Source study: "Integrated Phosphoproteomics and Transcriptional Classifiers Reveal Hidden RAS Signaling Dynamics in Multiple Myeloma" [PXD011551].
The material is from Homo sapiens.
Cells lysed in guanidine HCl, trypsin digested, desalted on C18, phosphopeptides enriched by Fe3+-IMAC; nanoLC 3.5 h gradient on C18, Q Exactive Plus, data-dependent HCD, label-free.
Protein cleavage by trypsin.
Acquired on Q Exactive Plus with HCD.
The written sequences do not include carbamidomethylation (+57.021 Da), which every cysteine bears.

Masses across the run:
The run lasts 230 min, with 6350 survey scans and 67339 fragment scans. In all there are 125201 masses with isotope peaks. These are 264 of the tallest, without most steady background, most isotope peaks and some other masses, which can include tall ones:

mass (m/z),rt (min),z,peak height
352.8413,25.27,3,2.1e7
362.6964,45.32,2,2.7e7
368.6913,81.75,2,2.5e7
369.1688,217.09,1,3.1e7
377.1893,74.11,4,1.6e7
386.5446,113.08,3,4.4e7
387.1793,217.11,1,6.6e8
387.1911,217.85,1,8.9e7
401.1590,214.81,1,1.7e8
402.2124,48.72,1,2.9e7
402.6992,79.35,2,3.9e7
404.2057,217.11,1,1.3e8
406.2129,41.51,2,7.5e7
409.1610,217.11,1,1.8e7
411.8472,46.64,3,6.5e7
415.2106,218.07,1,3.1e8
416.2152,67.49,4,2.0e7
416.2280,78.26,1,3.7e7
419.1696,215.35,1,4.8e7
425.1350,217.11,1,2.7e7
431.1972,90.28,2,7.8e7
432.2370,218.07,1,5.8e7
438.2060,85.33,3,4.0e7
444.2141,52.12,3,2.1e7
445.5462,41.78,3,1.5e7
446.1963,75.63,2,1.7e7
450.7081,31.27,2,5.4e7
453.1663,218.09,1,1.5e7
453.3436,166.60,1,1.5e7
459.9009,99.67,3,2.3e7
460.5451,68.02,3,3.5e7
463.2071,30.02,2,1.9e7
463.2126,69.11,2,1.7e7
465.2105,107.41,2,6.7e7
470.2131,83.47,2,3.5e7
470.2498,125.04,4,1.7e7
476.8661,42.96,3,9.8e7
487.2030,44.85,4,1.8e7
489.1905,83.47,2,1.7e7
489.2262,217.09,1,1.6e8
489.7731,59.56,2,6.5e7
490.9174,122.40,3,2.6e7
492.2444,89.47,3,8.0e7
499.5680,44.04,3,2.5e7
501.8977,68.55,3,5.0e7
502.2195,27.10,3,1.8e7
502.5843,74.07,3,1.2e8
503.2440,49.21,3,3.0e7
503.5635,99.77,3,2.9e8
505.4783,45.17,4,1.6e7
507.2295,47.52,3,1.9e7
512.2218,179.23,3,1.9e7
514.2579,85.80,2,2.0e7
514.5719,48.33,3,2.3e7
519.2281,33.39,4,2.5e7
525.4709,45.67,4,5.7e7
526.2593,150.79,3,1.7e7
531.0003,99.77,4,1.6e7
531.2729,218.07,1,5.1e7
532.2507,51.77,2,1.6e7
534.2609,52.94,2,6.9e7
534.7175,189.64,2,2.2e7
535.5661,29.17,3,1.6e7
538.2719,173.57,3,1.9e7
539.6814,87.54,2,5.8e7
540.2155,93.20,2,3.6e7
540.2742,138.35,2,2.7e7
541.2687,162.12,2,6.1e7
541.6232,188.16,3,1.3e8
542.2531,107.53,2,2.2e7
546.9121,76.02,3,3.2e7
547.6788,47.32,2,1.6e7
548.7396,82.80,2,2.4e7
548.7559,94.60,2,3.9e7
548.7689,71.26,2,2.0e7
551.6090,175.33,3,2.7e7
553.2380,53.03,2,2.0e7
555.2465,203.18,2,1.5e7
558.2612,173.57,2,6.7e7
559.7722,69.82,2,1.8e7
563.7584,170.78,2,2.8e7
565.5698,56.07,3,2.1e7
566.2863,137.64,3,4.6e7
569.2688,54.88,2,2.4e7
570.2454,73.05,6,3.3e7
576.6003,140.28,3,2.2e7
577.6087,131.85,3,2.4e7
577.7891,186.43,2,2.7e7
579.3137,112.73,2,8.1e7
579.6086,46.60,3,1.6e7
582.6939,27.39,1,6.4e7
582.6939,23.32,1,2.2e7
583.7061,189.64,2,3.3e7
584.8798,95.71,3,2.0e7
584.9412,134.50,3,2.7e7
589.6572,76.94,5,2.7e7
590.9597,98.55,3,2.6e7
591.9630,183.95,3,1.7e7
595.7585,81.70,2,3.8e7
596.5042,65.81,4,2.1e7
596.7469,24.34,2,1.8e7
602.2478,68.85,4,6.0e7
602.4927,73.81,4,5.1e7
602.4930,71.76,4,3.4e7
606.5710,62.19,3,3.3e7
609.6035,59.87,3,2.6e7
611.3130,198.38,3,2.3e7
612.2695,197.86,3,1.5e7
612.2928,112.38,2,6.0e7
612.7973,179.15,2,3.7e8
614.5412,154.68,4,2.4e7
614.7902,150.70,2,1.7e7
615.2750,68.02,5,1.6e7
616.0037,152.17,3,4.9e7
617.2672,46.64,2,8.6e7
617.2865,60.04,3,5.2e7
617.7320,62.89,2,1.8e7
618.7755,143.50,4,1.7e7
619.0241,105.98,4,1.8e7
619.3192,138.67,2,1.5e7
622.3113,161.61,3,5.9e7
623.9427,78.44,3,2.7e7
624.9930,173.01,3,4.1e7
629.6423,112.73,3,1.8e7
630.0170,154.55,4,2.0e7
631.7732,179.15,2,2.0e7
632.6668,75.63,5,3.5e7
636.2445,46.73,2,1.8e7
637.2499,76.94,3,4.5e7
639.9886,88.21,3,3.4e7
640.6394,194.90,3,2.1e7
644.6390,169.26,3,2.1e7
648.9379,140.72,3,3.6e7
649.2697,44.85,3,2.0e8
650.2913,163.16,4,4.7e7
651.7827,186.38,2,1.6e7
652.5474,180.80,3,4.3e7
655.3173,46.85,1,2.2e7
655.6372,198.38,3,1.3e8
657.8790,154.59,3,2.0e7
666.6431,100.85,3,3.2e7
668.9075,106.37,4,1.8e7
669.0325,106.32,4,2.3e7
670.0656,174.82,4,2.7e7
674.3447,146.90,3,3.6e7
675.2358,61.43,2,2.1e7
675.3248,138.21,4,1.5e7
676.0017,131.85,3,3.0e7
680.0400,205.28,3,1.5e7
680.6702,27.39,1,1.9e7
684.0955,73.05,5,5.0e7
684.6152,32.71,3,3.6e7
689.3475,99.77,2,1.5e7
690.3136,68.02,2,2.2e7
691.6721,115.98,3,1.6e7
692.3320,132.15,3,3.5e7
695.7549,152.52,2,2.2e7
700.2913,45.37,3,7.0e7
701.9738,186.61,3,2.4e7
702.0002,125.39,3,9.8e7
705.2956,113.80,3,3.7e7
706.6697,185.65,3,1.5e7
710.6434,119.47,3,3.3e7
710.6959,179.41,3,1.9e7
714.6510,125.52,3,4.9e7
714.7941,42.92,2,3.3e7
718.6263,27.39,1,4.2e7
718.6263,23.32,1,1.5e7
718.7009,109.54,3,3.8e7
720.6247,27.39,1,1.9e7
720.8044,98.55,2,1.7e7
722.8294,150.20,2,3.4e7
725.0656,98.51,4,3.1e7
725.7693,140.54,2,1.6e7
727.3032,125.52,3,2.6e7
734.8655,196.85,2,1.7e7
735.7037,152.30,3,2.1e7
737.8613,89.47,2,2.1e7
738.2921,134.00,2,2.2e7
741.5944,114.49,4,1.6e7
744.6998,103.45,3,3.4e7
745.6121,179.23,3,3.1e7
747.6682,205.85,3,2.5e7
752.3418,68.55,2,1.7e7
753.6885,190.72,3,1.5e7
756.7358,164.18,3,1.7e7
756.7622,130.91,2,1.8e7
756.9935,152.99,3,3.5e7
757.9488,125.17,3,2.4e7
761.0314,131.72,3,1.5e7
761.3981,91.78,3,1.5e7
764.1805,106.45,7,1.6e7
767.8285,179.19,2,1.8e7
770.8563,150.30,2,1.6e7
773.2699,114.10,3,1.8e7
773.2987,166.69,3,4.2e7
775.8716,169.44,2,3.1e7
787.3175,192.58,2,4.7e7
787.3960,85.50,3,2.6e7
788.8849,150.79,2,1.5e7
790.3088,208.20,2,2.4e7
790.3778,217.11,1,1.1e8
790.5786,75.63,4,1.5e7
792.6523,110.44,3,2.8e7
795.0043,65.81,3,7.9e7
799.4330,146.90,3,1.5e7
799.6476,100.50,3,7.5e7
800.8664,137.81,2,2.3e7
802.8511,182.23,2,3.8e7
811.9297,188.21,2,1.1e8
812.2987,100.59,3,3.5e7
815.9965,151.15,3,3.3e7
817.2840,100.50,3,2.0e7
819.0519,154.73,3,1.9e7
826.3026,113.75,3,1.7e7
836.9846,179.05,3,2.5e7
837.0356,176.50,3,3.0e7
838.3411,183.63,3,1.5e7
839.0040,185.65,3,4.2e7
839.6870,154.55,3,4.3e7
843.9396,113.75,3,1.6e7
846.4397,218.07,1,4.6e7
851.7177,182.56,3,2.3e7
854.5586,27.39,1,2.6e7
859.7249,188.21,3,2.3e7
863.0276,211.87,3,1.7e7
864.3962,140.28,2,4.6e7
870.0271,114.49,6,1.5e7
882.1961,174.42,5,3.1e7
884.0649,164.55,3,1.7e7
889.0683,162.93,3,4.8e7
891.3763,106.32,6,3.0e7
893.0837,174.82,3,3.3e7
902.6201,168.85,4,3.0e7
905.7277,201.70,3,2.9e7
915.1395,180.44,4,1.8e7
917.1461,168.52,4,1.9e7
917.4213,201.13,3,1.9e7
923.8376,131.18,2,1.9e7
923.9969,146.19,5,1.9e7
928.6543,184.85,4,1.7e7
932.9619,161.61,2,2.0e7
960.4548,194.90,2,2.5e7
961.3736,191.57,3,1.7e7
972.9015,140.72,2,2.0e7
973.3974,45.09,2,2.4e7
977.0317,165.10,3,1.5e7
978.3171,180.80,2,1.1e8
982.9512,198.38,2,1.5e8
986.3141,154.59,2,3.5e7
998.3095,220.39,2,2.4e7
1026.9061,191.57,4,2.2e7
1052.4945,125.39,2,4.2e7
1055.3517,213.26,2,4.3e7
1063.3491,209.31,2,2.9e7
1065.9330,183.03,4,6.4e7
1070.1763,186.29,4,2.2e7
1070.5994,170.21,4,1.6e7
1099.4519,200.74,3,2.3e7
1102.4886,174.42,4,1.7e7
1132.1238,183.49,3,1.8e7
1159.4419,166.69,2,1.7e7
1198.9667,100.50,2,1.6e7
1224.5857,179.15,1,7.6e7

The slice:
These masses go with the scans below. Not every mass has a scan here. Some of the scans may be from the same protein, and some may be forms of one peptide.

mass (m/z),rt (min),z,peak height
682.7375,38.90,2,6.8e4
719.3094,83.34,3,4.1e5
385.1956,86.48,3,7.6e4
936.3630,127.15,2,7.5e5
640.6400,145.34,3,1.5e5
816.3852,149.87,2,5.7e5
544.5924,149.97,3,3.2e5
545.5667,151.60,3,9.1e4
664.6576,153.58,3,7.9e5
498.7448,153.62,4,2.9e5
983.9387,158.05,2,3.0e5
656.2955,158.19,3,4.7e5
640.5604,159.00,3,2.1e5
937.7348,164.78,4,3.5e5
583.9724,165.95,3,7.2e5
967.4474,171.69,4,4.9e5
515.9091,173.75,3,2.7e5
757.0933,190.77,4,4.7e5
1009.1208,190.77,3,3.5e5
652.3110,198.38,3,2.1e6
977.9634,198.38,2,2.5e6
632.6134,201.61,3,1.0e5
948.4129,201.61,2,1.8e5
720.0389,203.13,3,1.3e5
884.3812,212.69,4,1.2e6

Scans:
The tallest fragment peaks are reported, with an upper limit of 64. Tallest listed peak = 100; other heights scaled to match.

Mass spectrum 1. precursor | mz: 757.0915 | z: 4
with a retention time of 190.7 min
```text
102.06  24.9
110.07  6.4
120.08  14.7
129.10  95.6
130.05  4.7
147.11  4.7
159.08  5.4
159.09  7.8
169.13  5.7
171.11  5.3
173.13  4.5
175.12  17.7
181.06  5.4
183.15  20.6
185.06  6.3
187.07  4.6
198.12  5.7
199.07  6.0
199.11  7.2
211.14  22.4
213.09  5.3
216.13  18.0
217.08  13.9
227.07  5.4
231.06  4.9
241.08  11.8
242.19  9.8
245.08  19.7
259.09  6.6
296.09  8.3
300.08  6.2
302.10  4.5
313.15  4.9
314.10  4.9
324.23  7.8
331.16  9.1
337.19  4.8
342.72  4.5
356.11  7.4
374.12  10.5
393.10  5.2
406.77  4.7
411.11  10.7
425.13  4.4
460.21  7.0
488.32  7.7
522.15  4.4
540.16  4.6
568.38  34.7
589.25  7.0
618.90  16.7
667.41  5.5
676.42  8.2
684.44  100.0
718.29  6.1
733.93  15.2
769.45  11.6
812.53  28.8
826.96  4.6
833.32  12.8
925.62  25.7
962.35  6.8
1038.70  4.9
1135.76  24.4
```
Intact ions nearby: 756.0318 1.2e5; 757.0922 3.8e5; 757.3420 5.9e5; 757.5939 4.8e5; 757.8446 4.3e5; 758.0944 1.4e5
Match: SKDEEEDEES(ph)DDADDTPILKPVSLLR
P(correct): 99%
Protein: Histone acetyltransferase KAT6A (KAT6A, Q92794)
Ions assigned: 175.12 y1, 488.32 y4, 684.44 y6, 342.72 y6 2+, 812.53 y7, 406.77 y7 2+, 925.62 y8, 1038.70 y9, 1135.76 y10, 568.38 y10 2+, 618.90 y11 2+, 676.42 y12 2+, 733.93 y13 2+, 769.45 y14 2+, 826.96 y15 2+, 216.13 b2, 331.16 b3, 460.21 b4, 589.25 b5, 718.29 b6, 833.32 b7, 962.35 b8, 667.41 y6-NH3, 198.12 b2-H2O, 199.11 b2-NH3, 313.15 b3-H2O, 159.08 internal DA-CO, 183.15 internal PI-CO, 187.07 internal DA, 199.07 internal DT-H2O, 211.14 internal PI, 217.08 internal DT, 227.07 internal DE-H2O, 231.06 internal DD, 241.08 internal EE-H2O, 242.19 internal LK, 245.08 internal DE, 259.09 internal EE, 302.10 internal DDA, 324.23 internal PIL, 356.11 internal DEE-H2O, 374.12 internal DEE, 102.06 imm E

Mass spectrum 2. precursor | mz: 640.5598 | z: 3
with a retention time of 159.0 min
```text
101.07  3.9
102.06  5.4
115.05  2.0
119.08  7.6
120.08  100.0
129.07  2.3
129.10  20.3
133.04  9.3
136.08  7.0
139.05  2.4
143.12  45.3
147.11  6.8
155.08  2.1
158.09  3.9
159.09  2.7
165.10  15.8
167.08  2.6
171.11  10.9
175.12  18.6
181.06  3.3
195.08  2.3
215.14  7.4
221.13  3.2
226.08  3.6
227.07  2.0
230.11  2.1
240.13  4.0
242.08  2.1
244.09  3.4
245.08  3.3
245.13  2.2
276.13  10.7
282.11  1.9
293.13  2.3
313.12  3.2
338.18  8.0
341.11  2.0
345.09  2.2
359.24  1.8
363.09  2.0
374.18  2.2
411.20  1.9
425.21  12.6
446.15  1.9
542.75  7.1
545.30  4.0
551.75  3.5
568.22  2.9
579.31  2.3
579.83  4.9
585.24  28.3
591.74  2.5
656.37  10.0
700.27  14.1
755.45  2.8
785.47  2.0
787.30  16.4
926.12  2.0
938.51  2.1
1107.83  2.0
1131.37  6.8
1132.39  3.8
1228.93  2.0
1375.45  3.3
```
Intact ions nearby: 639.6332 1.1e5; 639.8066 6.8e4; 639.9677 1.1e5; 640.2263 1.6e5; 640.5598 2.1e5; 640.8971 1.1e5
Match: GLFQDEDS(ph)CSDCSYR at M+1
P(correct): 98%
Protein: SHC SH2 domain-binding protein 1 (SHCBP1, Q8NEM2)
Ions assigned: 175.12 y1, 338.18 y2, 425.21 y3, 585.24 y4, 293.13 y4 2+, 700.27 y5, 787.30 y6, 171.11 b2, 158.09 y1-NH3, 568.22 y4-NH3, 1375.45 y11-H3PO4, 143.12 a2, 227.07 internal DE-H2O, 244.09 internal QD, 245.08 internal DE, 276.13 internal FQ, 345.09 internal CSD-H2O, 363.09 internal CSD, 101.07 imm Q, 102.06 imm E, 120.08 imm F, 133.04 imm C(cam), 136.08 imm Y

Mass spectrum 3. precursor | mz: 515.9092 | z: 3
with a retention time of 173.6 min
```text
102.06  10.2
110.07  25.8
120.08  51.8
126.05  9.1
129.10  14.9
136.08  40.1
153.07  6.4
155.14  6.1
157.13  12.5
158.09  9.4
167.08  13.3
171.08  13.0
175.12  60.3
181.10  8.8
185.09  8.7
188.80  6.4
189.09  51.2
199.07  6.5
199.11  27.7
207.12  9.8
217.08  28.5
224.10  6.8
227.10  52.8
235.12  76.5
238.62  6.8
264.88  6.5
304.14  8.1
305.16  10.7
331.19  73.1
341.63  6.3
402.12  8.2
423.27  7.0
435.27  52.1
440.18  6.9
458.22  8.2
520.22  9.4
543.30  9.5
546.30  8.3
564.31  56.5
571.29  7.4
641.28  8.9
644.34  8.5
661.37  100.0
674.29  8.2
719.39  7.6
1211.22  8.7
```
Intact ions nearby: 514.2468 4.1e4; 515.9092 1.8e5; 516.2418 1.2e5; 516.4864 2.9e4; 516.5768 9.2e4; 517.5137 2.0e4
Match: SEPHS(ph)PGIPEIFR
P(correct): 98%
Protein: Zinc finger protein 280C (ZNF280C, Q8ND82)
Ions assigned: 175.12 y1, 435.27 y3, 564.31 y4, 661.37 y5, 331.19 y5 2+, 217.08 b2, 158.09 y1-NH3, 305.16 y2-NH3, 546.30 y4-H2O, 644.34 y5-NH3, 199.07 b2-H2O, 520.22 b5-H3PO4, 674.29 b7-H3PO4, 189.09 a2, 199.11 internal EP-CO, 207.12 internal PH-CO, 227.10 internal EP, 235.12 internal PH, 402.12 internal PHS(ph), 102.06 imm E, 110.07 imm H, 120.08 imm F

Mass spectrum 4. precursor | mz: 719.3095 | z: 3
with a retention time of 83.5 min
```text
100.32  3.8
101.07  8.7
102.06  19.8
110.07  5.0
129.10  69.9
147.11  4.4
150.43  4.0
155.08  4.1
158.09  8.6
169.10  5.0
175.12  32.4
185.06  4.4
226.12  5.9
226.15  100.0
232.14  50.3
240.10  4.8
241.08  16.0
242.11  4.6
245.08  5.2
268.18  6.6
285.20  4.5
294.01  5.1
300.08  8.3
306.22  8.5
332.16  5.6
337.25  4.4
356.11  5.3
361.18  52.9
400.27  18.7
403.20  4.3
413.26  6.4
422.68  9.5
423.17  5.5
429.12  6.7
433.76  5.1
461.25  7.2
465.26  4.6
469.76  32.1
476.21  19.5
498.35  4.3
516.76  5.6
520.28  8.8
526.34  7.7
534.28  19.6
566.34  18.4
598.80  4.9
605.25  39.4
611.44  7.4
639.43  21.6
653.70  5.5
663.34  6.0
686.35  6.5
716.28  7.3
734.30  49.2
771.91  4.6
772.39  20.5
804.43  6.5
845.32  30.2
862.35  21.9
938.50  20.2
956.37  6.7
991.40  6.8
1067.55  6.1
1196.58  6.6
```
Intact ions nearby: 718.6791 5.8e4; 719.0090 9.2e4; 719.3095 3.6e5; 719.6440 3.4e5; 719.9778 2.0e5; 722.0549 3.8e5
Match: KRQLLDS(ph)DEEQEEDEGR
P(correct): 99%
Protein: Protein timeless homolog (TIMELESS, Q9UNS1)
Ions assigned: 175.12 y1, 232.14 y2, 361.18 y3, 476.21 y4, 605.25 y5, 734.30 y6, 862.35 y7, 991.40 y8, 285.20 b2, 413.26 b3, 526.34 b4, 639.43 b5, 158.09 y1-NH3, 716.28 y6-H2O, 845.32 y7-NH3, 422.68 y7-H2O 2+, 423.17 y7-NH3 2+, 268.18 b2-NH3, 938.50 b8-H3PO4, 469.76 b8-H3PO4 2+, 1067.55 b9-H3PO4, 534.28 b9-H3PO4 2+, 1196.58 b10-H3PO4, 598.80 b10-H3PO4 2+, 498.35 a4, 611.44 a5, 245.08 internal DE, 101.07 imm Q, 102.06 imm E

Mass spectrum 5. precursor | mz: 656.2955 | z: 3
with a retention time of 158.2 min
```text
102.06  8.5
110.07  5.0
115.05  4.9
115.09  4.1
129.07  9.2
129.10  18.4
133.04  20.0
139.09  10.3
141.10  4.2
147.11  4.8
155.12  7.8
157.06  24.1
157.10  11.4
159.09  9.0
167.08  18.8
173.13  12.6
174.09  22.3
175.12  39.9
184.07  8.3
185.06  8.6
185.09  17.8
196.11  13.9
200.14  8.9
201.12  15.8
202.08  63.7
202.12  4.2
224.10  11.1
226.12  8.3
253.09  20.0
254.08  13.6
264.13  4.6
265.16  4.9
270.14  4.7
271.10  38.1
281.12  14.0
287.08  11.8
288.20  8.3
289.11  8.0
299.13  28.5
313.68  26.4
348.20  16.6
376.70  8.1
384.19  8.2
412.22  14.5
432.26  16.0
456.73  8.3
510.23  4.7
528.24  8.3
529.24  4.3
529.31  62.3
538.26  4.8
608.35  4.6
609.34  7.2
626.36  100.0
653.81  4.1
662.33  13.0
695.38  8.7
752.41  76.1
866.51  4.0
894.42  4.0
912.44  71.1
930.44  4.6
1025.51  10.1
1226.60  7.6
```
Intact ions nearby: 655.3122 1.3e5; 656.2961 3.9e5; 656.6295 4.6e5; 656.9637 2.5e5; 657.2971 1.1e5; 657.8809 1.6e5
Match: NSSLGSPSNLCGS(ph)PPGSIR
P(correct): 99%
Protein: RING finger protein unkempt homolog (UNK, Q9C0B0)
Ions assigned: 175.12 y1, 288.20 y2, 432.26 y4, 529.31 y5, 265.16 y5 2+, 626.36 y6, 313.68 y6 2+, 202.08 b2, 289.11 b3, 608.35 y6-H2O, 695.38 y7-H3PO4, 348.20 y7-H3PO4 2+, 752.41 y8-H3PO4, 376.70 y8-H3PO4 2+, 912.44 y9-H3PO4, 456.73 y9-H3PO4 2+, 1025.51 y10-H3PO4, 1226.60 y12-H3PO4, 662.33 y13-H3PO4 2+, 184.07 b2-H2O, 185.06 b2-NH3, 271.10 b3-H2O, 384.19 b4-H2O, 528.24 b6-H2O, 174.09 a2, 157.10 internal SP-CO, 167.08 internal SP-H2O, 173.13 internal SL-CO, 185.09 internal SP, 201.12 internal SL, 281.12 internal PSN-H2O, 299.13 internal PSN, 412.22 internal PSNL, 133.04 imm C(cam)

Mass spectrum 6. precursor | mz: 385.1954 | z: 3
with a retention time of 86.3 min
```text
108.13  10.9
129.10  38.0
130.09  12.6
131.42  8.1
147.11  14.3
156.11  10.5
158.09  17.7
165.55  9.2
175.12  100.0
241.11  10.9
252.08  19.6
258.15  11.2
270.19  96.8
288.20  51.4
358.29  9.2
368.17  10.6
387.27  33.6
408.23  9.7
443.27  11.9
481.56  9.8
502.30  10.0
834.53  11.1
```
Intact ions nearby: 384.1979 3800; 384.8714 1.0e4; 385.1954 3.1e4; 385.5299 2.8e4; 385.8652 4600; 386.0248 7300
Match: RLS(ph)SQDVLR
P(correct): 55%
Close rivals: RLSS(ph)QDVLR [40%]
Positional isomers that this scan does not fully resolve.
Protein: Histone acetyltransferase KAT6A (KAT6A, Q92794)
Ions assigned for the first candidate: 175.12 y1, 288.20 y2, 387.27 y3, 502.30 y4, 270.19 b2, 158.09 y1-NH3

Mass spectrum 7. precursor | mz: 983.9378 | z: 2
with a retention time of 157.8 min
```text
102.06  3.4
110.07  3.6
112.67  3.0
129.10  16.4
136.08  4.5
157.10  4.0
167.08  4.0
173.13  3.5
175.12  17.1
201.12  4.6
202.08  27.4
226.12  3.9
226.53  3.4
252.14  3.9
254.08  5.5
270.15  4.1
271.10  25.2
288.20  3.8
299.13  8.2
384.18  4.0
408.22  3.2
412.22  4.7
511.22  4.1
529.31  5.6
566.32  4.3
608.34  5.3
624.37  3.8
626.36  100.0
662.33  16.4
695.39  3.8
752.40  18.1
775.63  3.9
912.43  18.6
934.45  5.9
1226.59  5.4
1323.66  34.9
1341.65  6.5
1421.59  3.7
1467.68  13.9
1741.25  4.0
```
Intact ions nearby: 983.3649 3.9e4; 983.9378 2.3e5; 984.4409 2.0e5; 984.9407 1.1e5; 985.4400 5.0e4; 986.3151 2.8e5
The same neutral mass as scan 5, in a different charge state and at about the same time. Recurring here: scan 5's b2, y1, y2, y5 and y6.
Match: NSSLGSPSNLCGS(ph)PPGSIR
P(correct): 99%
Protein: RING finger protein unkempt homolog (UNK, Q9C0B0)
Ions assigned: 175.12 y1, 288.20 y2, 529.31 y5, 626.36 y6, 202.08 b2, 695.39 y7-H3PO4, 752.40 y8-H3PO4, 912.43 y9-H3PO4, 1226.59 y12-H3PO4, 1323.66 y13-H3PO4, 662.33 y13-H3PO4 2+, 271.10 b3-H2O, 384.18 b4-H2O, 173.13 internal SL-CO, 201.12 internal SL, 252.14 internal PPG, 299.13 internal PSN, 412.22 internal PSNL

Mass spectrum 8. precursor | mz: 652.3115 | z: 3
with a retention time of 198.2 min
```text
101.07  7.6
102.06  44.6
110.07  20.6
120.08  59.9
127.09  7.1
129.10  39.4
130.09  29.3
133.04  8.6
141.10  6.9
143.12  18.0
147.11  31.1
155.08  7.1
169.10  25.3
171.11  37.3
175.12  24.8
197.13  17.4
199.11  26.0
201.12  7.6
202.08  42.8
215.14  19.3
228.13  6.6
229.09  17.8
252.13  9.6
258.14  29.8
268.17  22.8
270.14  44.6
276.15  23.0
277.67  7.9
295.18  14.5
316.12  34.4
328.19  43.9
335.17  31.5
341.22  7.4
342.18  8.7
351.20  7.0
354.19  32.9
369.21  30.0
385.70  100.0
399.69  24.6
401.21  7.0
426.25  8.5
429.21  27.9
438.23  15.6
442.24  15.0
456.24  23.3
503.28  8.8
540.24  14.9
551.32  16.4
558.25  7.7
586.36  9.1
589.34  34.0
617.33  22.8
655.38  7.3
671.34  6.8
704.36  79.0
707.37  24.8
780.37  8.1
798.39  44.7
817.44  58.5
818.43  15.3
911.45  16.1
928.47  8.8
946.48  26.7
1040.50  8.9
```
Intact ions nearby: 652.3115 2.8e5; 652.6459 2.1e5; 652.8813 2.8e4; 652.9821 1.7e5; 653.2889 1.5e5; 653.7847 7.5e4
Match: TPAVSIS(ph)CLELSNNLEK
P(correct): 90%
Close rivals: TPAVS(ph)ISCLELSNNLEK [10%]
Positional isomers that this scan does not fully resolve.
Protein: Proton-coupled zinc antiporter SLC30A1 (SLC30A1, Q9Y6M5)
Ions assigned for the first candidate: 147.11 y1, 276.15 y2, 503.28 y4, 617.33 y5, 704.36 y6, 817.44 y7, 946.48 y8, 199.11 b2, 270.14 b3, 369.21 b4, 456.24 b5, 129.10 y1-H2O, 130.09 y1-NH3, 258.14 y2-H2O, 928.47 y8-H2O, 252.13 b3-H2O, 351.20 b4-H2O, 438.23 b5-H2O, 551.32 b6-H2O, 798.39 b8-H3PO4, 1040.50 b10-H3PO4, 171.11 a2, 341.22 a4, 268.17 internal PAV, 316.12 internal SNN, 342.18 internal NNL, 429.21 internal LSNN, 102.06 imm E, 133.04 imm C(cam)

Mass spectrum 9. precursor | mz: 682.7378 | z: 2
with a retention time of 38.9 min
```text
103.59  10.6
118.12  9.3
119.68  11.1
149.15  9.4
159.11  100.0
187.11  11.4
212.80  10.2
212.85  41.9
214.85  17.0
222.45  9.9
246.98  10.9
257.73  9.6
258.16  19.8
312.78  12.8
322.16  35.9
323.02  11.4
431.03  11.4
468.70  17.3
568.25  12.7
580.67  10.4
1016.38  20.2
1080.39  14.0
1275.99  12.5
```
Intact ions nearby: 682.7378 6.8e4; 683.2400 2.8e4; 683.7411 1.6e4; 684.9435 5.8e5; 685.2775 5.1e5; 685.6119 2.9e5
Match: SVGGDS(ph)DTEDM(ox)R
P(correct): 50%
Close rivals: SVGGDSDT(ph)EDM(ox)R [10%]
Positional isomers that this scan does not fully resolve.
Protein: Protein TASOR (TASOR, Q9UK61), if the peptide is right
Ions assigned for the first candidate: 322.16 y2, 187.11 b2, 258.16 y2-CH4SO, 1080.39 y10-H3PO4, 580.67 y10-H2O 2+, 159.11 a2

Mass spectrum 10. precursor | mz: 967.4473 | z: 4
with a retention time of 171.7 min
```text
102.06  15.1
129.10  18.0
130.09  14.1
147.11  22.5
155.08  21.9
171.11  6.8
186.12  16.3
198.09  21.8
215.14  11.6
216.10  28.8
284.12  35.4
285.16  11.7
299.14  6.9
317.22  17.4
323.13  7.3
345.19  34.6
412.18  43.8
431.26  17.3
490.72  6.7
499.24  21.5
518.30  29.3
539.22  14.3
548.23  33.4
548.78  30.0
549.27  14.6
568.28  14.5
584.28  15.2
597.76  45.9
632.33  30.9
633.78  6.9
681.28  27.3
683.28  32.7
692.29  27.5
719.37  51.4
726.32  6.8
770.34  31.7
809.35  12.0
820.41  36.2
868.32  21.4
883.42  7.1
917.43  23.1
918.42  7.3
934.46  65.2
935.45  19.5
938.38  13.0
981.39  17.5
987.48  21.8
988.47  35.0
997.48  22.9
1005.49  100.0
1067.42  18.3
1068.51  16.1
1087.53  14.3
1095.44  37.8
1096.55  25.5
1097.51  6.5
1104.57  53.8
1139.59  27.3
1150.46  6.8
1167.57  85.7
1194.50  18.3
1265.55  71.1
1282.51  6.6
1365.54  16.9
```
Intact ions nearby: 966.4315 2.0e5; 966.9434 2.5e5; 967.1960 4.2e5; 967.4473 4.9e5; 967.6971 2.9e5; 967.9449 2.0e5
Match: STRPGS(ph)SDINVAPGEQGPDQEETNTLVANTSNSNGLK at M+2
P(correct): 60%
Close rivals: STRPGSS(ph)DINVAPGEQGPDQEETNTLVANTSNSNGLK at M+2 [25%]
Positional isomers that this scan does not fully resolve.
Protein: Proton-coupled zinc antiporter SLC30A1 (SLC30A1, Q9Y6M5), if the peptide is right
Ions assigned for the first candidate: 147.11 y1, 317.22 y3, 431.26 y4, 518.30 y5, 632.33 y6, 719.37 y7, 820.41 y8, 934.46 y9, 1005.49 y10, 1104.57 y11, 345.19 b3, 868.32 b8, 981.39 b9, 1095.44 b10, 548.23 b10 2+, 1194.50 b11, 597.76 b11 2+, 1265.55 b12, 129.10 y1-H2O, 130.09 y1-NH3, 917.43 y9-NH3, 987.48 y10-H2O, 988.47 y10-NH3, 1087.53 y11-NH3, 568.28 b6-H3PO4, 770.34 b8-H3PO4, 883.42 b9-H3PO4, 997.48 b10-H3PO4, 499.24 b10-H3PO4 2+, 539.22 b10-H2O 2+, 1096.55 b11-H3PO4, 1167.57 b12-H3PO4, 155.08 internal PG, 171.11 internal VA, 198.09 internal TN-H2O, 215.14 internal TL, 216.10 internal TN, 284.12 internal PGE, 285.16 internal NVA, 412.18 internal PGEQ, 102.06 imm E

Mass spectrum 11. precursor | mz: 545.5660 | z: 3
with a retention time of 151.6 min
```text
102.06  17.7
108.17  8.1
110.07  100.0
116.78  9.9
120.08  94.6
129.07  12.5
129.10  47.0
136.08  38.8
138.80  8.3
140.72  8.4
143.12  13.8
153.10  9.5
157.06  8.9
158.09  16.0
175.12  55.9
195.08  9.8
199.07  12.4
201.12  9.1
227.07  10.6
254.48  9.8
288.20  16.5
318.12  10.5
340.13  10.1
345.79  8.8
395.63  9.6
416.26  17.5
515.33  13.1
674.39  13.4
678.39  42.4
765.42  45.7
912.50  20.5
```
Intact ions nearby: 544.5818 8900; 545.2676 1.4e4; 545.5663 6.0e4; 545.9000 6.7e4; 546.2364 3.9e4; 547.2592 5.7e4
Match: SS(ph)ESDHFSYVQLR
P(correct): 55%
Close rivals: S(ph)SESDHFSYVQLR [30%]; SSES(ph)DHFSYVQLR [10%]
Positional isomers that this scan does not fully resolve.
Protein: Calmin (CLMN, Q96JQ2)
Ions assigned for the first candidate: 175.12 y1, 288.20 y2, 416.26 y3, 515.33 y4, 678.39 y5, 765.42 y6, 912.50 y7, 158.09 y1-NH3, 157.06 b2-H3PO4, 340.13 internal SDH, 102.06 imm E, 110.07 imm H, 120.08 imm F, 136.08 imm Y

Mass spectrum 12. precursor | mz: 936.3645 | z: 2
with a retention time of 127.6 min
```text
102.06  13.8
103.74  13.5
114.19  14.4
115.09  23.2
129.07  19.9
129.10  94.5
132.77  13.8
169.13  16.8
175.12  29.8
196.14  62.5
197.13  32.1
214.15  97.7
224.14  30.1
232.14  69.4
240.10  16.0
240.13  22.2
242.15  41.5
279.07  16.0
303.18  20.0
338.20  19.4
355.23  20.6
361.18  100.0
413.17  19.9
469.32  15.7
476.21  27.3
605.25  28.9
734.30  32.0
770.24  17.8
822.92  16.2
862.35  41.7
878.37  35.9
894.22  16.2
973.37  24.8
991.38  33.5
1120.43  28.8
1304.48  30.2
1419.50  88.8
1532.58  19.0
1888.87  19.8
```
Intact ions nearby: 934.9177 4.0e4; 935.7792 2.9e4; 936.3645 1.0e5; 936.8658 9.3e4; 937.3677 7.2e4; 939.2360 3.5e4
Compared with scan 4, the neutral mass is about 284.19 Da lighter. Recurring here: that scan's y1, y2, y3, y4, y5, y6, y7 and y8. Moved by the same mass: that scan's b4 to 242.15 (b2 here), b5 to 355.23 (b3 here).
Match: QLLDS(ph)DEEQEEDEGR
P(correct): 99%
Protein: Protein timeless homolog (TIMELESS, Q9UNS1)
Ions assigned: 175.12 y1, 232.14 y2, 361.18 y3, 476.21 y4, 605.25 y5, 734.30 y6, 862.35 y7, 991.38 y8, 1120.43 y9, 242.15 b2, 355.23 b3, 973.37 y8-H2O, 1304.48 y11-H3PO4, 1419.50 y12-H3PO4, 1532.58 y13-H3PO4, 224.14 b2-H2O, 338.20 b3-NH3, 214.15 a2, 102.06 imm E

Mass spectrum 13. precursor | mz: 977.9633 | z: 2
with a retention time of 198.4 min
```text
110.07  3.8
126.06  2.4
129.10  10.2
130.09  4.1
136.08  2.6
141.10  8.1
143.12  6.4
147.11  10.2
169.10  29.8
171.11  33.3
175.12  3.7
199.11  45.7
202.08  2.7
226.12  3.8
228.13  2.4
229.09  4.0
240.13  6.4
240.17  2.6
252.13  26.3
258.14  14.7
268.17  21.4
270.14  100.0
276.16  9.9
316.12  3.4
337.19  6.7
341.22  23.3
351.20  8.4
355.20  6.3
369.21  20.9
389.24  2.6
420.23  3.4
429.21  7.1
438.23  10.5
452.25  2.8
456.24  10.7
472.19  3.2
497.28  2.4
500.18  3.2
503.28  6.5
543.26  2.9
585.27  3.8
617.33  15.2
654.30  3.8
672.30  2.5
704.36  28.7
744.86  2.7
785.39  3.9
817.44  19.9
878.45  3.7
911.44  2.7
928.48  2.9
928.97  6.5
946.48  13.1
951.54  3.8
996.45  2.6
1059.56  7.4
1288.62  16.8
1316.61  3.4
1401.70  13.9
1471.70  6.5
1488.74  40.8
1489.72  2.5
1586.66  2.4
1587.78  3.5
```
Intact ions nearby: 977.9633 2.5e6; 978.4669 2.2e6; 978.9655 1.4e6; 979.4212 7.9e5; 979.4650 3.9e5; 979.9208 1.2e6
Same neutral mass as scan 8, at another charge and at about the same time. The peaks in common include that scan's b5, y1, y2, y4, y5, y6, y7 and y8.
Match: TPAVSIS(ph)CLELSNNLEK
P(correct): 99%
Protein: Proton-coupled zinc antiporter SLC30A1 (SLC30A1, Q9Y6M5)
Ions assigned: 147.11 y1, 276.16 y2, 389.24 y3, 503.28 y4, 617.33 y5, 704.36 y6, 817.44 y7, 946.48 y8, 1059.56 y9, 199.11 b2, 270.14 b3, 369.21 b4, 456.24 b5, 129.10 y1-H2O, 130.09 y1-NH3, 258.14 y2-H2O, 928.48 y8-H2O, 1288.62 y11-H3PO4, 1401.70 y12-H3PO4, 1488.74 y13-H3PO4, 878.45 y16-H3PO4 2+, 252.13 b3-H2O, 351.20 b4-H2O, 438.23 b5-H2O, 171.11 a2, 341.22 a4, 928.97 parent-H3PO4 2+, 141.10 internal PA-CO, 169.10 internal PA, 202.08 internal SN, 228.13 internal NL, 229.09 internal NN, 268.17 internal PAV, 316.12 internal SNN, 355.20 internal PAVS, 429.21 internal LSNN

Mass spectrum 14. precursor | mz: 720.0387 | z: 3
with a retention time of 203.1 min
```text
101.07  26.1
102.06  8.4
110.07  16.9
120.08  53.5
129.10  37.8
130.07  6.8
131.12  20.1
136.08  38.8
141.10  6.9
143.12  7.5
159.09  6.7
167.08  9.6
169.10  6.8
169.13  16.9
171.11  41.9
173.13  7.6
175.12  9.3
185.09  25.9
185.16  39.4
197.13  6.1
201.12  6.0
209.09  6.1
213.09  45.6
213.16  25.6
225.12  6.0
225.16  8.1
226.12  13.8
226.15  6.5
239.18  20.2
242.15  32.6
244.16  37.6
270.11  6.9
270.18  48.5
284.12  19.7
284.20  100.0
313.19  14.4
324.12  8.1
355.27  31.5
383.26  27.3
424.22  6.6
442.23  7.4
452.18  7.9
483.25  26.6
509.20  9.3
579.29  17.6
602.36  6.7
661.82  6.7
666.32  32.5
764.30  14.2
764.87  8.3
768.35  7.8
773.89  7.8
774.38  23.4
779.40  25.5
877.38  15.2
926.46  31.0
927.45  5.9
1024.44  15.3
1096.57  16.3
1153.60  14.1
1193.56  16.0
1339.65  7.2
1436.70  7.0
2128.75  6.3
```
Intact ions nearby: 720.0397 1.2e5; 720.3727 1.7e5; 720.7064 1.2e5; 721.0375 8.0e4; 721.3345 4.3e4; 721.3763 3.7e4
Match: LGLVLQPDAGGLFLSHES(ph)PK
P(correct): 99%
Protein: Zinc finger protein 40 (HIVEP1, P15822)
Ions assigned: 244.16 y2, 764.30 y6, 877.38 y7, 1024.44 y8, 661.82 y12 2+, 171.11 b2, 284.20 b3, 383.26 b4, 129.10 y1-H2O, 226.15 y2-H2O, 313.19 y3-H3PO4, 442.23 y4-H3PO4, 579.29 y5-H3PO4, 666.32 y6-H3PO4, 779.40 y7-H3PO4, 926.46 y8-H3PO4, 1096.57 y10-H3PO4, 1153.60 y11-H3PO4, 1339.65 y13-H3PO4, 1436.70 y14-H3PO4, 143.12 a2, 355.27 a4, 173.13 internal LS-CO, 185.09 internal PD-CO, 185.16 internal LV-CO, 201.12 internal LS, 213.09 internal PD, 213.16 internal LV, 226.12 internal QP, 242.15 internal LQ, 270.18 internal GLV, 284.12 internal PDA, 101.07 imm Q, 102.06 imm E, 110.07 imm H, 120.08 imm F

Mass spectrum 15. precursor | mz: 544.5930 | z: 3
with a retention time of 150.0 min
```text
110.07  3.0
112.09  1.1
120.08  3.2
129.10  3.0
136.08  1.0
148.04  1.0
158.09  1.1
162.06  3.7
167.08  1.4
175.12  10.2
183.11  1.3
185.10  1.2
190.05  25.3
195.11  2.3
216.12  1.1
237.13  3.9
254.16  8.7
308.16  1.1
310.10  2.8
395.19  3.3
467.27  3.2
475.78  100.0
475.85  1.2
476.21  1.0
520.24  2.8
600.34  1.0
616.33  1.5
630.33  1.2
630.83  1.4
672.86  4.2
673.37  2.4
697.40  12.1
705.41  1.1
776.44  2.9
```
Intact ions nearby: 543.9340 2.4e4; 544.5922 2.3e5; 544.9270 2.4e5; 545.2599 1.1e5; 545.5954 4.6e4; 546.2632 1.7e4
Match: (ac)-M(ox)IS(ph)PDPRPSPGLAR
P(correct): 90%
Protein: TRAF3-interacting JNK-activating modulator (TRAF3IP3, Q9Y228)
Ions assigned: 175.12 y1, 600.34 y6, 697.40 y7, 475.78 y9 2+, 190.05 b1, 158.09 y1-NH3, 467.27 y9-NH3 2+, 616.33 y12-H3PO4 2+, 162.06 a1, 254.16 internal PR, 112.09 imm R-NH3

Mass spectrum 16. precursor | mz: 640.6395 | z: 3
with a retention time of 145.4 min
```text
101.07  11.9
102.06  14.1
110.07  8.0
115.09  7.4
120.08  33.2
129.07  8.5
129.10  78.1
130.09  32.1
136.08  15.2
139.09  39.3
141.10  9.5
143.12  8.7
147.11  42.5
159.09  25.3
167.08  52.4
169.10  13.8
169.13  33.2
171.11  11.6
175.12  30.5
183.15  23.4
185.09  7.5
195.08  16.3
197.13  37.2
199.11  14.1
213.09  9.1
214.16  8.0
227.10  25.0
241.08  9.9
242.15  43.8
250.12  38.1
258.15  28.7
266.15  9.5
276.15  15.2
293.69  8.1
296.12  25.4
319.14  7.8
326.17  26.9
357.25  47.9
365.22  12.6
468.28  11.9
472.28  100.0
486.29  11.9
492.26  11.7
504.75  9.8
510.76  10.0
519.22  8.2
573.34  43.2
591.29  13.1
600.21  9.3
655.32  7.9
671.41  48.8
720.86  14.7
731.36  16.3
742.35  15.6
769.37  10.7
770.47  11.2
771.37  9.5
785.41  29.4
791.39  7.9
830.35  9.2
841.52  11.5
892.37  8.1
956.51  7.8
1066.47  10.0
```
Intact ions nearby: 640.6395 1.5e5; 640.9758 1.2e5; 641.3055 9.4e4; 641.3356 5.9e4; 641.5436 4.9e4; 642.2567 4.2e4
Match: AGLAS(ph)PEEEDAVGKEPLK
P(correct): 99%
Protein: Protein timeless homolog (TIMELESS, Q9UNS1)
Ions assigned: 147.11 y1, 357.25 y3, 486.29 y4, 671.41 y6, 770.47 y7, 841.52 y8, 720.86 y13 2+, 129.07 b2, 242.15 b3, 129.10 y1-H2O, 130.09 y1-NH3, 468.28 y4-H2O, 101.07 a2, 214.16 a3, 600.21 internal PEEED, 102.06 imm E

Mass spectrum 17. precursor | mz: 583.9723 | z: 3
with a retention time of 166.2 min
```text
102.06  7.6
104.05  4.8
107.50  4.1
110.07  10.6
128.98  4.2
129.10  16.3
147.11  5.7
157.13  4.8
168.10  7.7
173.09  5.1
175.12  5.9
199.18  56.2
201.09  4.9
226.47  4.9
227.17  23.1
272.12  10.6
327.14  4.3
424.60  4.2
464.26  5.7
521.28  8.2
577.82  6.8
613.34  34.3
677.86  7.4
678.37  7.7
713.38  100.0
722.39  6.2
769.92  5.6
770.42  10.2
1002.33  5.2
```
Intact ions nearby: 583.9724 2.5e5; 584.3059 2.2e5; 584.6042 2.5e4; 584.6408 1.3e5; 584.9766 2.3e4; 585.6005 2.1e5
Match: unassigned

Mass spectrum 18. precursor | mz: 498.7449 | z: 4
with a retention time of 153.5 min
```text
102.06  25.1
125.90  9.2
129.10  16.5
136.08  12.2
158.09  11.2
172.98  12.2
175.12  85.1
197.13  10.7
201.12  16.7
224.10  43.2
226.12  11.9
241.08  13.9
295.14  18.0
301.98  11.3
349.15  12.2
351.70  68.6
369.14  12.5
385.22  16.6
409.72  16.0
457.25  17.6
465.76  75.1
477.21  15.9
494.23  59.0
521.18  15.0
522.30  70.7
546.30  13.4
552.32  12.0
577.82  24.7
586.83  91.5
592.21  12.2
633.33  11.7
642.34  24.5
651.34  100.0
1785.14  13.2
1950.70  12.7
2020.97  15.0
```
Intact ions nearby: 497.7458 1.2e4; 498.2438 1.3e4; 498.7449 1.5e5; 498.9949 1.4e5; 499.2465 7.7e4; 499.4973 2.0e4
Match: AQS(ph)PGAVEEILDRENKR
P(correct): 99%
Protein: BET1-like protein (BET1L, Q9NYM9)
Ions assigned: 175.12 y1, 546.30 y4, 351.70 y5 2+, 465.76 y7 2+, 522.30 y8 2+, 586.83 y9 2+, 651.34 y10 2+, 521.18 b5, 592.21 b6, 158.09 y1-NH3, 577.82 y9-H2O 2+, 642.34 y10-H2O 2+, 226.12 internal PGA, 385.22 internal LDR, 102.06 imm E

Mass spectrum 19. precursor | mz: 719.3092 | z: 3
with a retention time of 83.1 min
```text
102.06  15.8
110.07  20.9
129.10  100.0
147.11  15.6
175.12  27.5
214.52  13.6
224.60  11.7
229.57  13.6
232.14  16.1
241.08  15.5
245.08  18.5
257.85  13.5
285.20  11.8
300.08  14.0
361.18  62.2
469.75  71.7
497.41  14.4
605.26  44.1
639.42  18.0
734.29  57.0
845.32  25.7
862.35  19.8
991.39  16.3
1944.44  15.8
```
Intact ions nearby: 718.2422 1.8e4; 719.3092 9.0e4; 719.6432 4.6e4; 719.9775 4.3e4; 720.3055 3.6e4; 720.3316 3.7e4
Same precursor as scan 4 and at about the same time. Shared peaks include scan 4's b2, y1, y2, y3, y5, y6, y7 and y8.
Match: KRQLLDS(ph)DEEQEEDEGR
P(correct): 99%
Protein: Protein timeless homolog (TIMELESS, Q9UNS1)
Ions assigned: 175.12 y1, 232.14 y2, 361.18 y3, 605.26 y5, 734.29 y6, 862.35 y7, 991.39 y8, 285.20 b2, 845.32 y7-NH3, 469.75 b8-H3PO4 2+, 245.08 internal DE, 102.06 imm E

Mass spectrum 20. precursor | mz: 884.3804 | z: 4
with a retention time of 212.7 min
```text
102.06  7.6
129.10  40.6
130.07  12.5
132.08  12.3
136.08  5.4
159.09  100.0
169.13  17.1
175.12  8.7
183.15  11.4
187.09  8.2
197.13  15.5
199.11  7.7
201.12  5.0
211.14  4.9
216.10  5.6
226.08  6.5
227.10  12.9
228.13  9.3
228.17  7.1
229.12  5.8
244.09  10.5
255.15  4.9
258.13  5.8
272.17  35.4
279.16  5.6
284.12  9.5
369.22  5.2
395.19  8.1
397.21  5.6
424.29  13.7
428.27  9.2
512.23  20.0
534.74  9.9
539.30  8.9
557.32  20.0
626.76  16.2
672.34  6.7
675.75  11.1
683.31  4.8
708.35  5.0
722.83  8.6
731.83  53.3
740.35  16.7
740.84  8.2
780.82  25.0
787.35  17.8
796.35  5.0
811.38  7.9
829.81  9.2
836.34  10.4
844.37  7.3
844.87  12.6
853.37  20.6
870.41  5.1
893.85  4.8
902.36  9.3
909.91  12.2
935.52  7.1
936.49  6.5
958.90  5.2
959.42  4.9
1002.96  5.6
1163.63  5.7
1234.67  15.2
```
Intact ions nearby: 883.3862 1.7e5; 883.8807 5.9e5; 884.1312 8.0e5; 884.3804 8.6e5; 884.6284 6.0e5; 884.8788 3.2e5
Match: not identified

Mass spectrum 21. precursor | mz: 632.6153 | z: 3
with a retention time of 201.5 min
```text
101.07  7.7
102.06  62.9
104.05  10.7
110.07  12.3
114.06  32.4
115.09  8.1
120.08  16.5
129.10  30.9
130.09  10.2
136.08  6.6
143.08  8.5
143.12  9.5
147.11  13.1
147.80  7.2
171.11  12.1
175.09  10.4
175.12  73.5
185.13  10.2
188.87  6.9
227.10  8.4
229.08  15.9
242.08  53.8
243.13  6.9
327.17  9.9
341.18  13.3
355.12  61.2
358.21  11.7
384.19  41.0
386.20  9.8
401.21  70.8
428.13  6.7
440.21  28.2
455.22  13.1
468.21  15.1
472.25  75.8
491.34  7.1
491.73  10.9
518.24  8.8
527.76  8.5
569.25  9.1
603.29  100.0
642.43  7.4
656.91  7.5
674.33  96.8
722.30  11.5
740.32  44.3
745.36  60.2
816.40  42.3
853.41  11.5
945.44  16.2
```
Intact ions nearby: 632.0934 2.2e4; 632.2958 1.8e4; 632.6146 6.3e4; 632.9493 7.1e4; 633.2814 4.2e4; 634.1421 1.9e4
Match: (ac)-ADGS(ph)LTGGGLEAAAMAPER
P(correct): 95%
Protein: SHC SH2 domain-binding protein 1 (SHCBP1, Q8NEM2)
Ions assigned: 175.12 y1, 401.21 y3, 472.25 y4, 603.29 y5, 674.33 y6, 745.36 y7, 816.40 y8, 945.44 y9, 114.06 b1, 229.08 b2, 384.19 y3-NH3, 455.22 y4-NH3, 355.12 b4-H3PO4, 468.21 b5-H3PO4, 569.25 b6-H3PO4, 740.32 b9-H3PO4, 853.41 b10-H3PO4, 115.09 internal AA-CO, 143.08 internal AA, 143.12 internal GL-CO, 171.11 internal GL, 227.10 internal PE, 243.13 internal LE, 102.06 imm E, 104.05 imm M

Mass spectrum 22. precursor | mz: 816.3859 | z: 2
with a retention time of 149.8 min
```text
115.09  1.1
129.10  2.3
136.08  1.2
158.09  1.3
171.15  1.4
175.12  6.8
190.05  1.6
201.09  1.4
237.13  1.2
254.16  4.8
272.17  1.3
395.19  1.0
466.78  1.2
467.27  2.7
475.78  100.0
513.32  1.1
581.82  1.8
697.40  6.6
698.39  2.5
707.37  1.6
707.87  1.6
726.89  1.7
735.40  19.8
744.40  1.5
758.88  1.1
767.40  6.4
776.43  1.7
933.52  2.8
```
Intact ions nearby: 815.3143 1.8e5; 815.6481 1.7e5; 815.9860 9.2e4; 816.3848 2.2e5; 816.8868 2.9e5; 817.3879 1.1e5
The same neutral mass as scan 15, in a different charge state and at about the same time. Recurring here: scan 15's b1, y1, y7 and y9 2+.
Match: (ac)-M(ox)IS(ph)PDPRPSPGLAR
P(correct): 90%
Protein: TRAF3-interacting JNK-activating modulator (TRAF3IP3, Q9Y228)
Ions assigned: 175.12 y1, 513.32 y5, 697.40 y7, 475.78 y9 2+, 581.82 y11 2+, 190.05 b1, 158.09 y1-NH3, 933.52 y9-NH3, 466.78 y9-H2O 2+, 467.27 y9-NH3 2+, 767.40 parent-H3PO4 2+, 254.16 internal PR

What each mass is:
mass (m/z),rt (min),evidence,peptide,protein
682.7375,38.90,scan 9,SVGGDS(ph)DTEDM(ox)R (only a guess),"TASOR, if the peptide is right"
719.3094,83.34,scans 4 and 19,KRQLLDS(ph)DEEQEEDEGR,TIMELESS
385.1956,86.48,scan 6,RLS(ph)SQDVLR (site uncertain),KAT6A
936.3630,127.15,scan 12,QLLDS(ph)DEEQEEDEGR,TIMELESS
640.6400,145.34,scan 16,AGLAS(ph)PEEEDAVGKEPLK,TIMELESS
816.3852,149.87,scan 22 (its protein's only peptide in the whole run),(ac)-M(ox)IS(ph)PDPRPSPGLAR,TRAF3IP3 (rests on one peptide)
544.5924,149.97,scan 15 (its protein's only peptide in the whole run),(ac)-M(ox)IS(ph)PDPRPSPGLAR,TRAF3IP3 (rests on one peptide)
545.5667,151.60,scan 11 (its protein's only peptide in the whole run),SS(ph)ESDHFSYVQLR (site uncertain),CLMN (rests on one peptide)
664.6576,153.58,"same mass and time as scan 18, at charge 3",AQS(ph)PGAVEEILDRENKR,BET1L
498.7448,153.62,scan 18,AQS(ph)PGAVEEILDRENKR,BET1L
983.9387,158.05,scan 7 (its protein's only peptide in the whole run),NSSLGSPSNLCGS(ph)PPGSIR,UNK (rests on one peptide)
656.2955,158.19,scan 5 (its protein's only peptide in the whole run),NSSLGSPSNLCGS(ph)PPGSIR,UNK (rests on one peptide)
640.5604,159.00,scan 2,GLFQDEDS(ph)CSDCSYR at M+1,SHCBP1
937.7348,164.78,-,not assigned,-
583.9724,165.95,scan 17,not assigned,-
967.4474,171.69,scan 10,STRPGS(ph)SDINVAPGEQGPDQEETNTLVANTSNSNGLK at M+2 (uncertain),"SLC30A1, if the peptide is right"
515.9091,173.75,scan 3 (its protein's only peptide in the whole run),SEPHS(ph)PGIPEIFR,ZNF280C (rests on one peptide)
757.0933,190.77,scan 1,SKDEEEDEES(ph)DDADDTPILKPVSLLR,KAT6A
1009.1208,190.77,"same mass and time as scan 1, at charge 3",SKDEEEDEES(ph)DDADDTPILKPVSLLR,KAT6A
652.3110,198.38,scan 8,TPAVSIS(ph)CLELSNNLEK (site uncertain),SLC30A1
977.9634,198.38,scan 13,TPAVSIS(ph)CLELSNNLEK,SLC30A1
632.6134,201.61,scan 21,(ac)-ADGS(ph)LTGGGLEAAAMAPER,SHCBP1
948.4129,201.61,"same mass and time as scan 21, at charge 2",(ac)-ADGS(ph)LTGGGLEAAAMAPER,SHCBP1
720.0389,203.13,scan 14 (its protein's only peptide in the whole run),LGLVLQPDAGGLFLSHES(ph)PK,HIVEP1 (rests on one peptide)
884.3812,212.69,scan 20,not assigned,-

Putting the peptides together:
- Scans 1 and 6: 2 peptides of Histone acetyltransferase KAT6A (KAT6A, Q92794). These scans cover residues 1087-1095 and 1104-1129 of its 2004 residues.
- Scans 2 and 21: 2 peptides of SHC SH2 domain-binding protein 1 (SHCBP1, Q8NEM2). These scans cover residues 2-20 and 35-49 of its 672 residues.
- Scans 4, 12, 16 and 19: 3 peptides of Protein timeless homolog (TIMELESS, Q9UNS1). These scans cover residues 1145-1162 and 1167-1183 of its 1208 residues.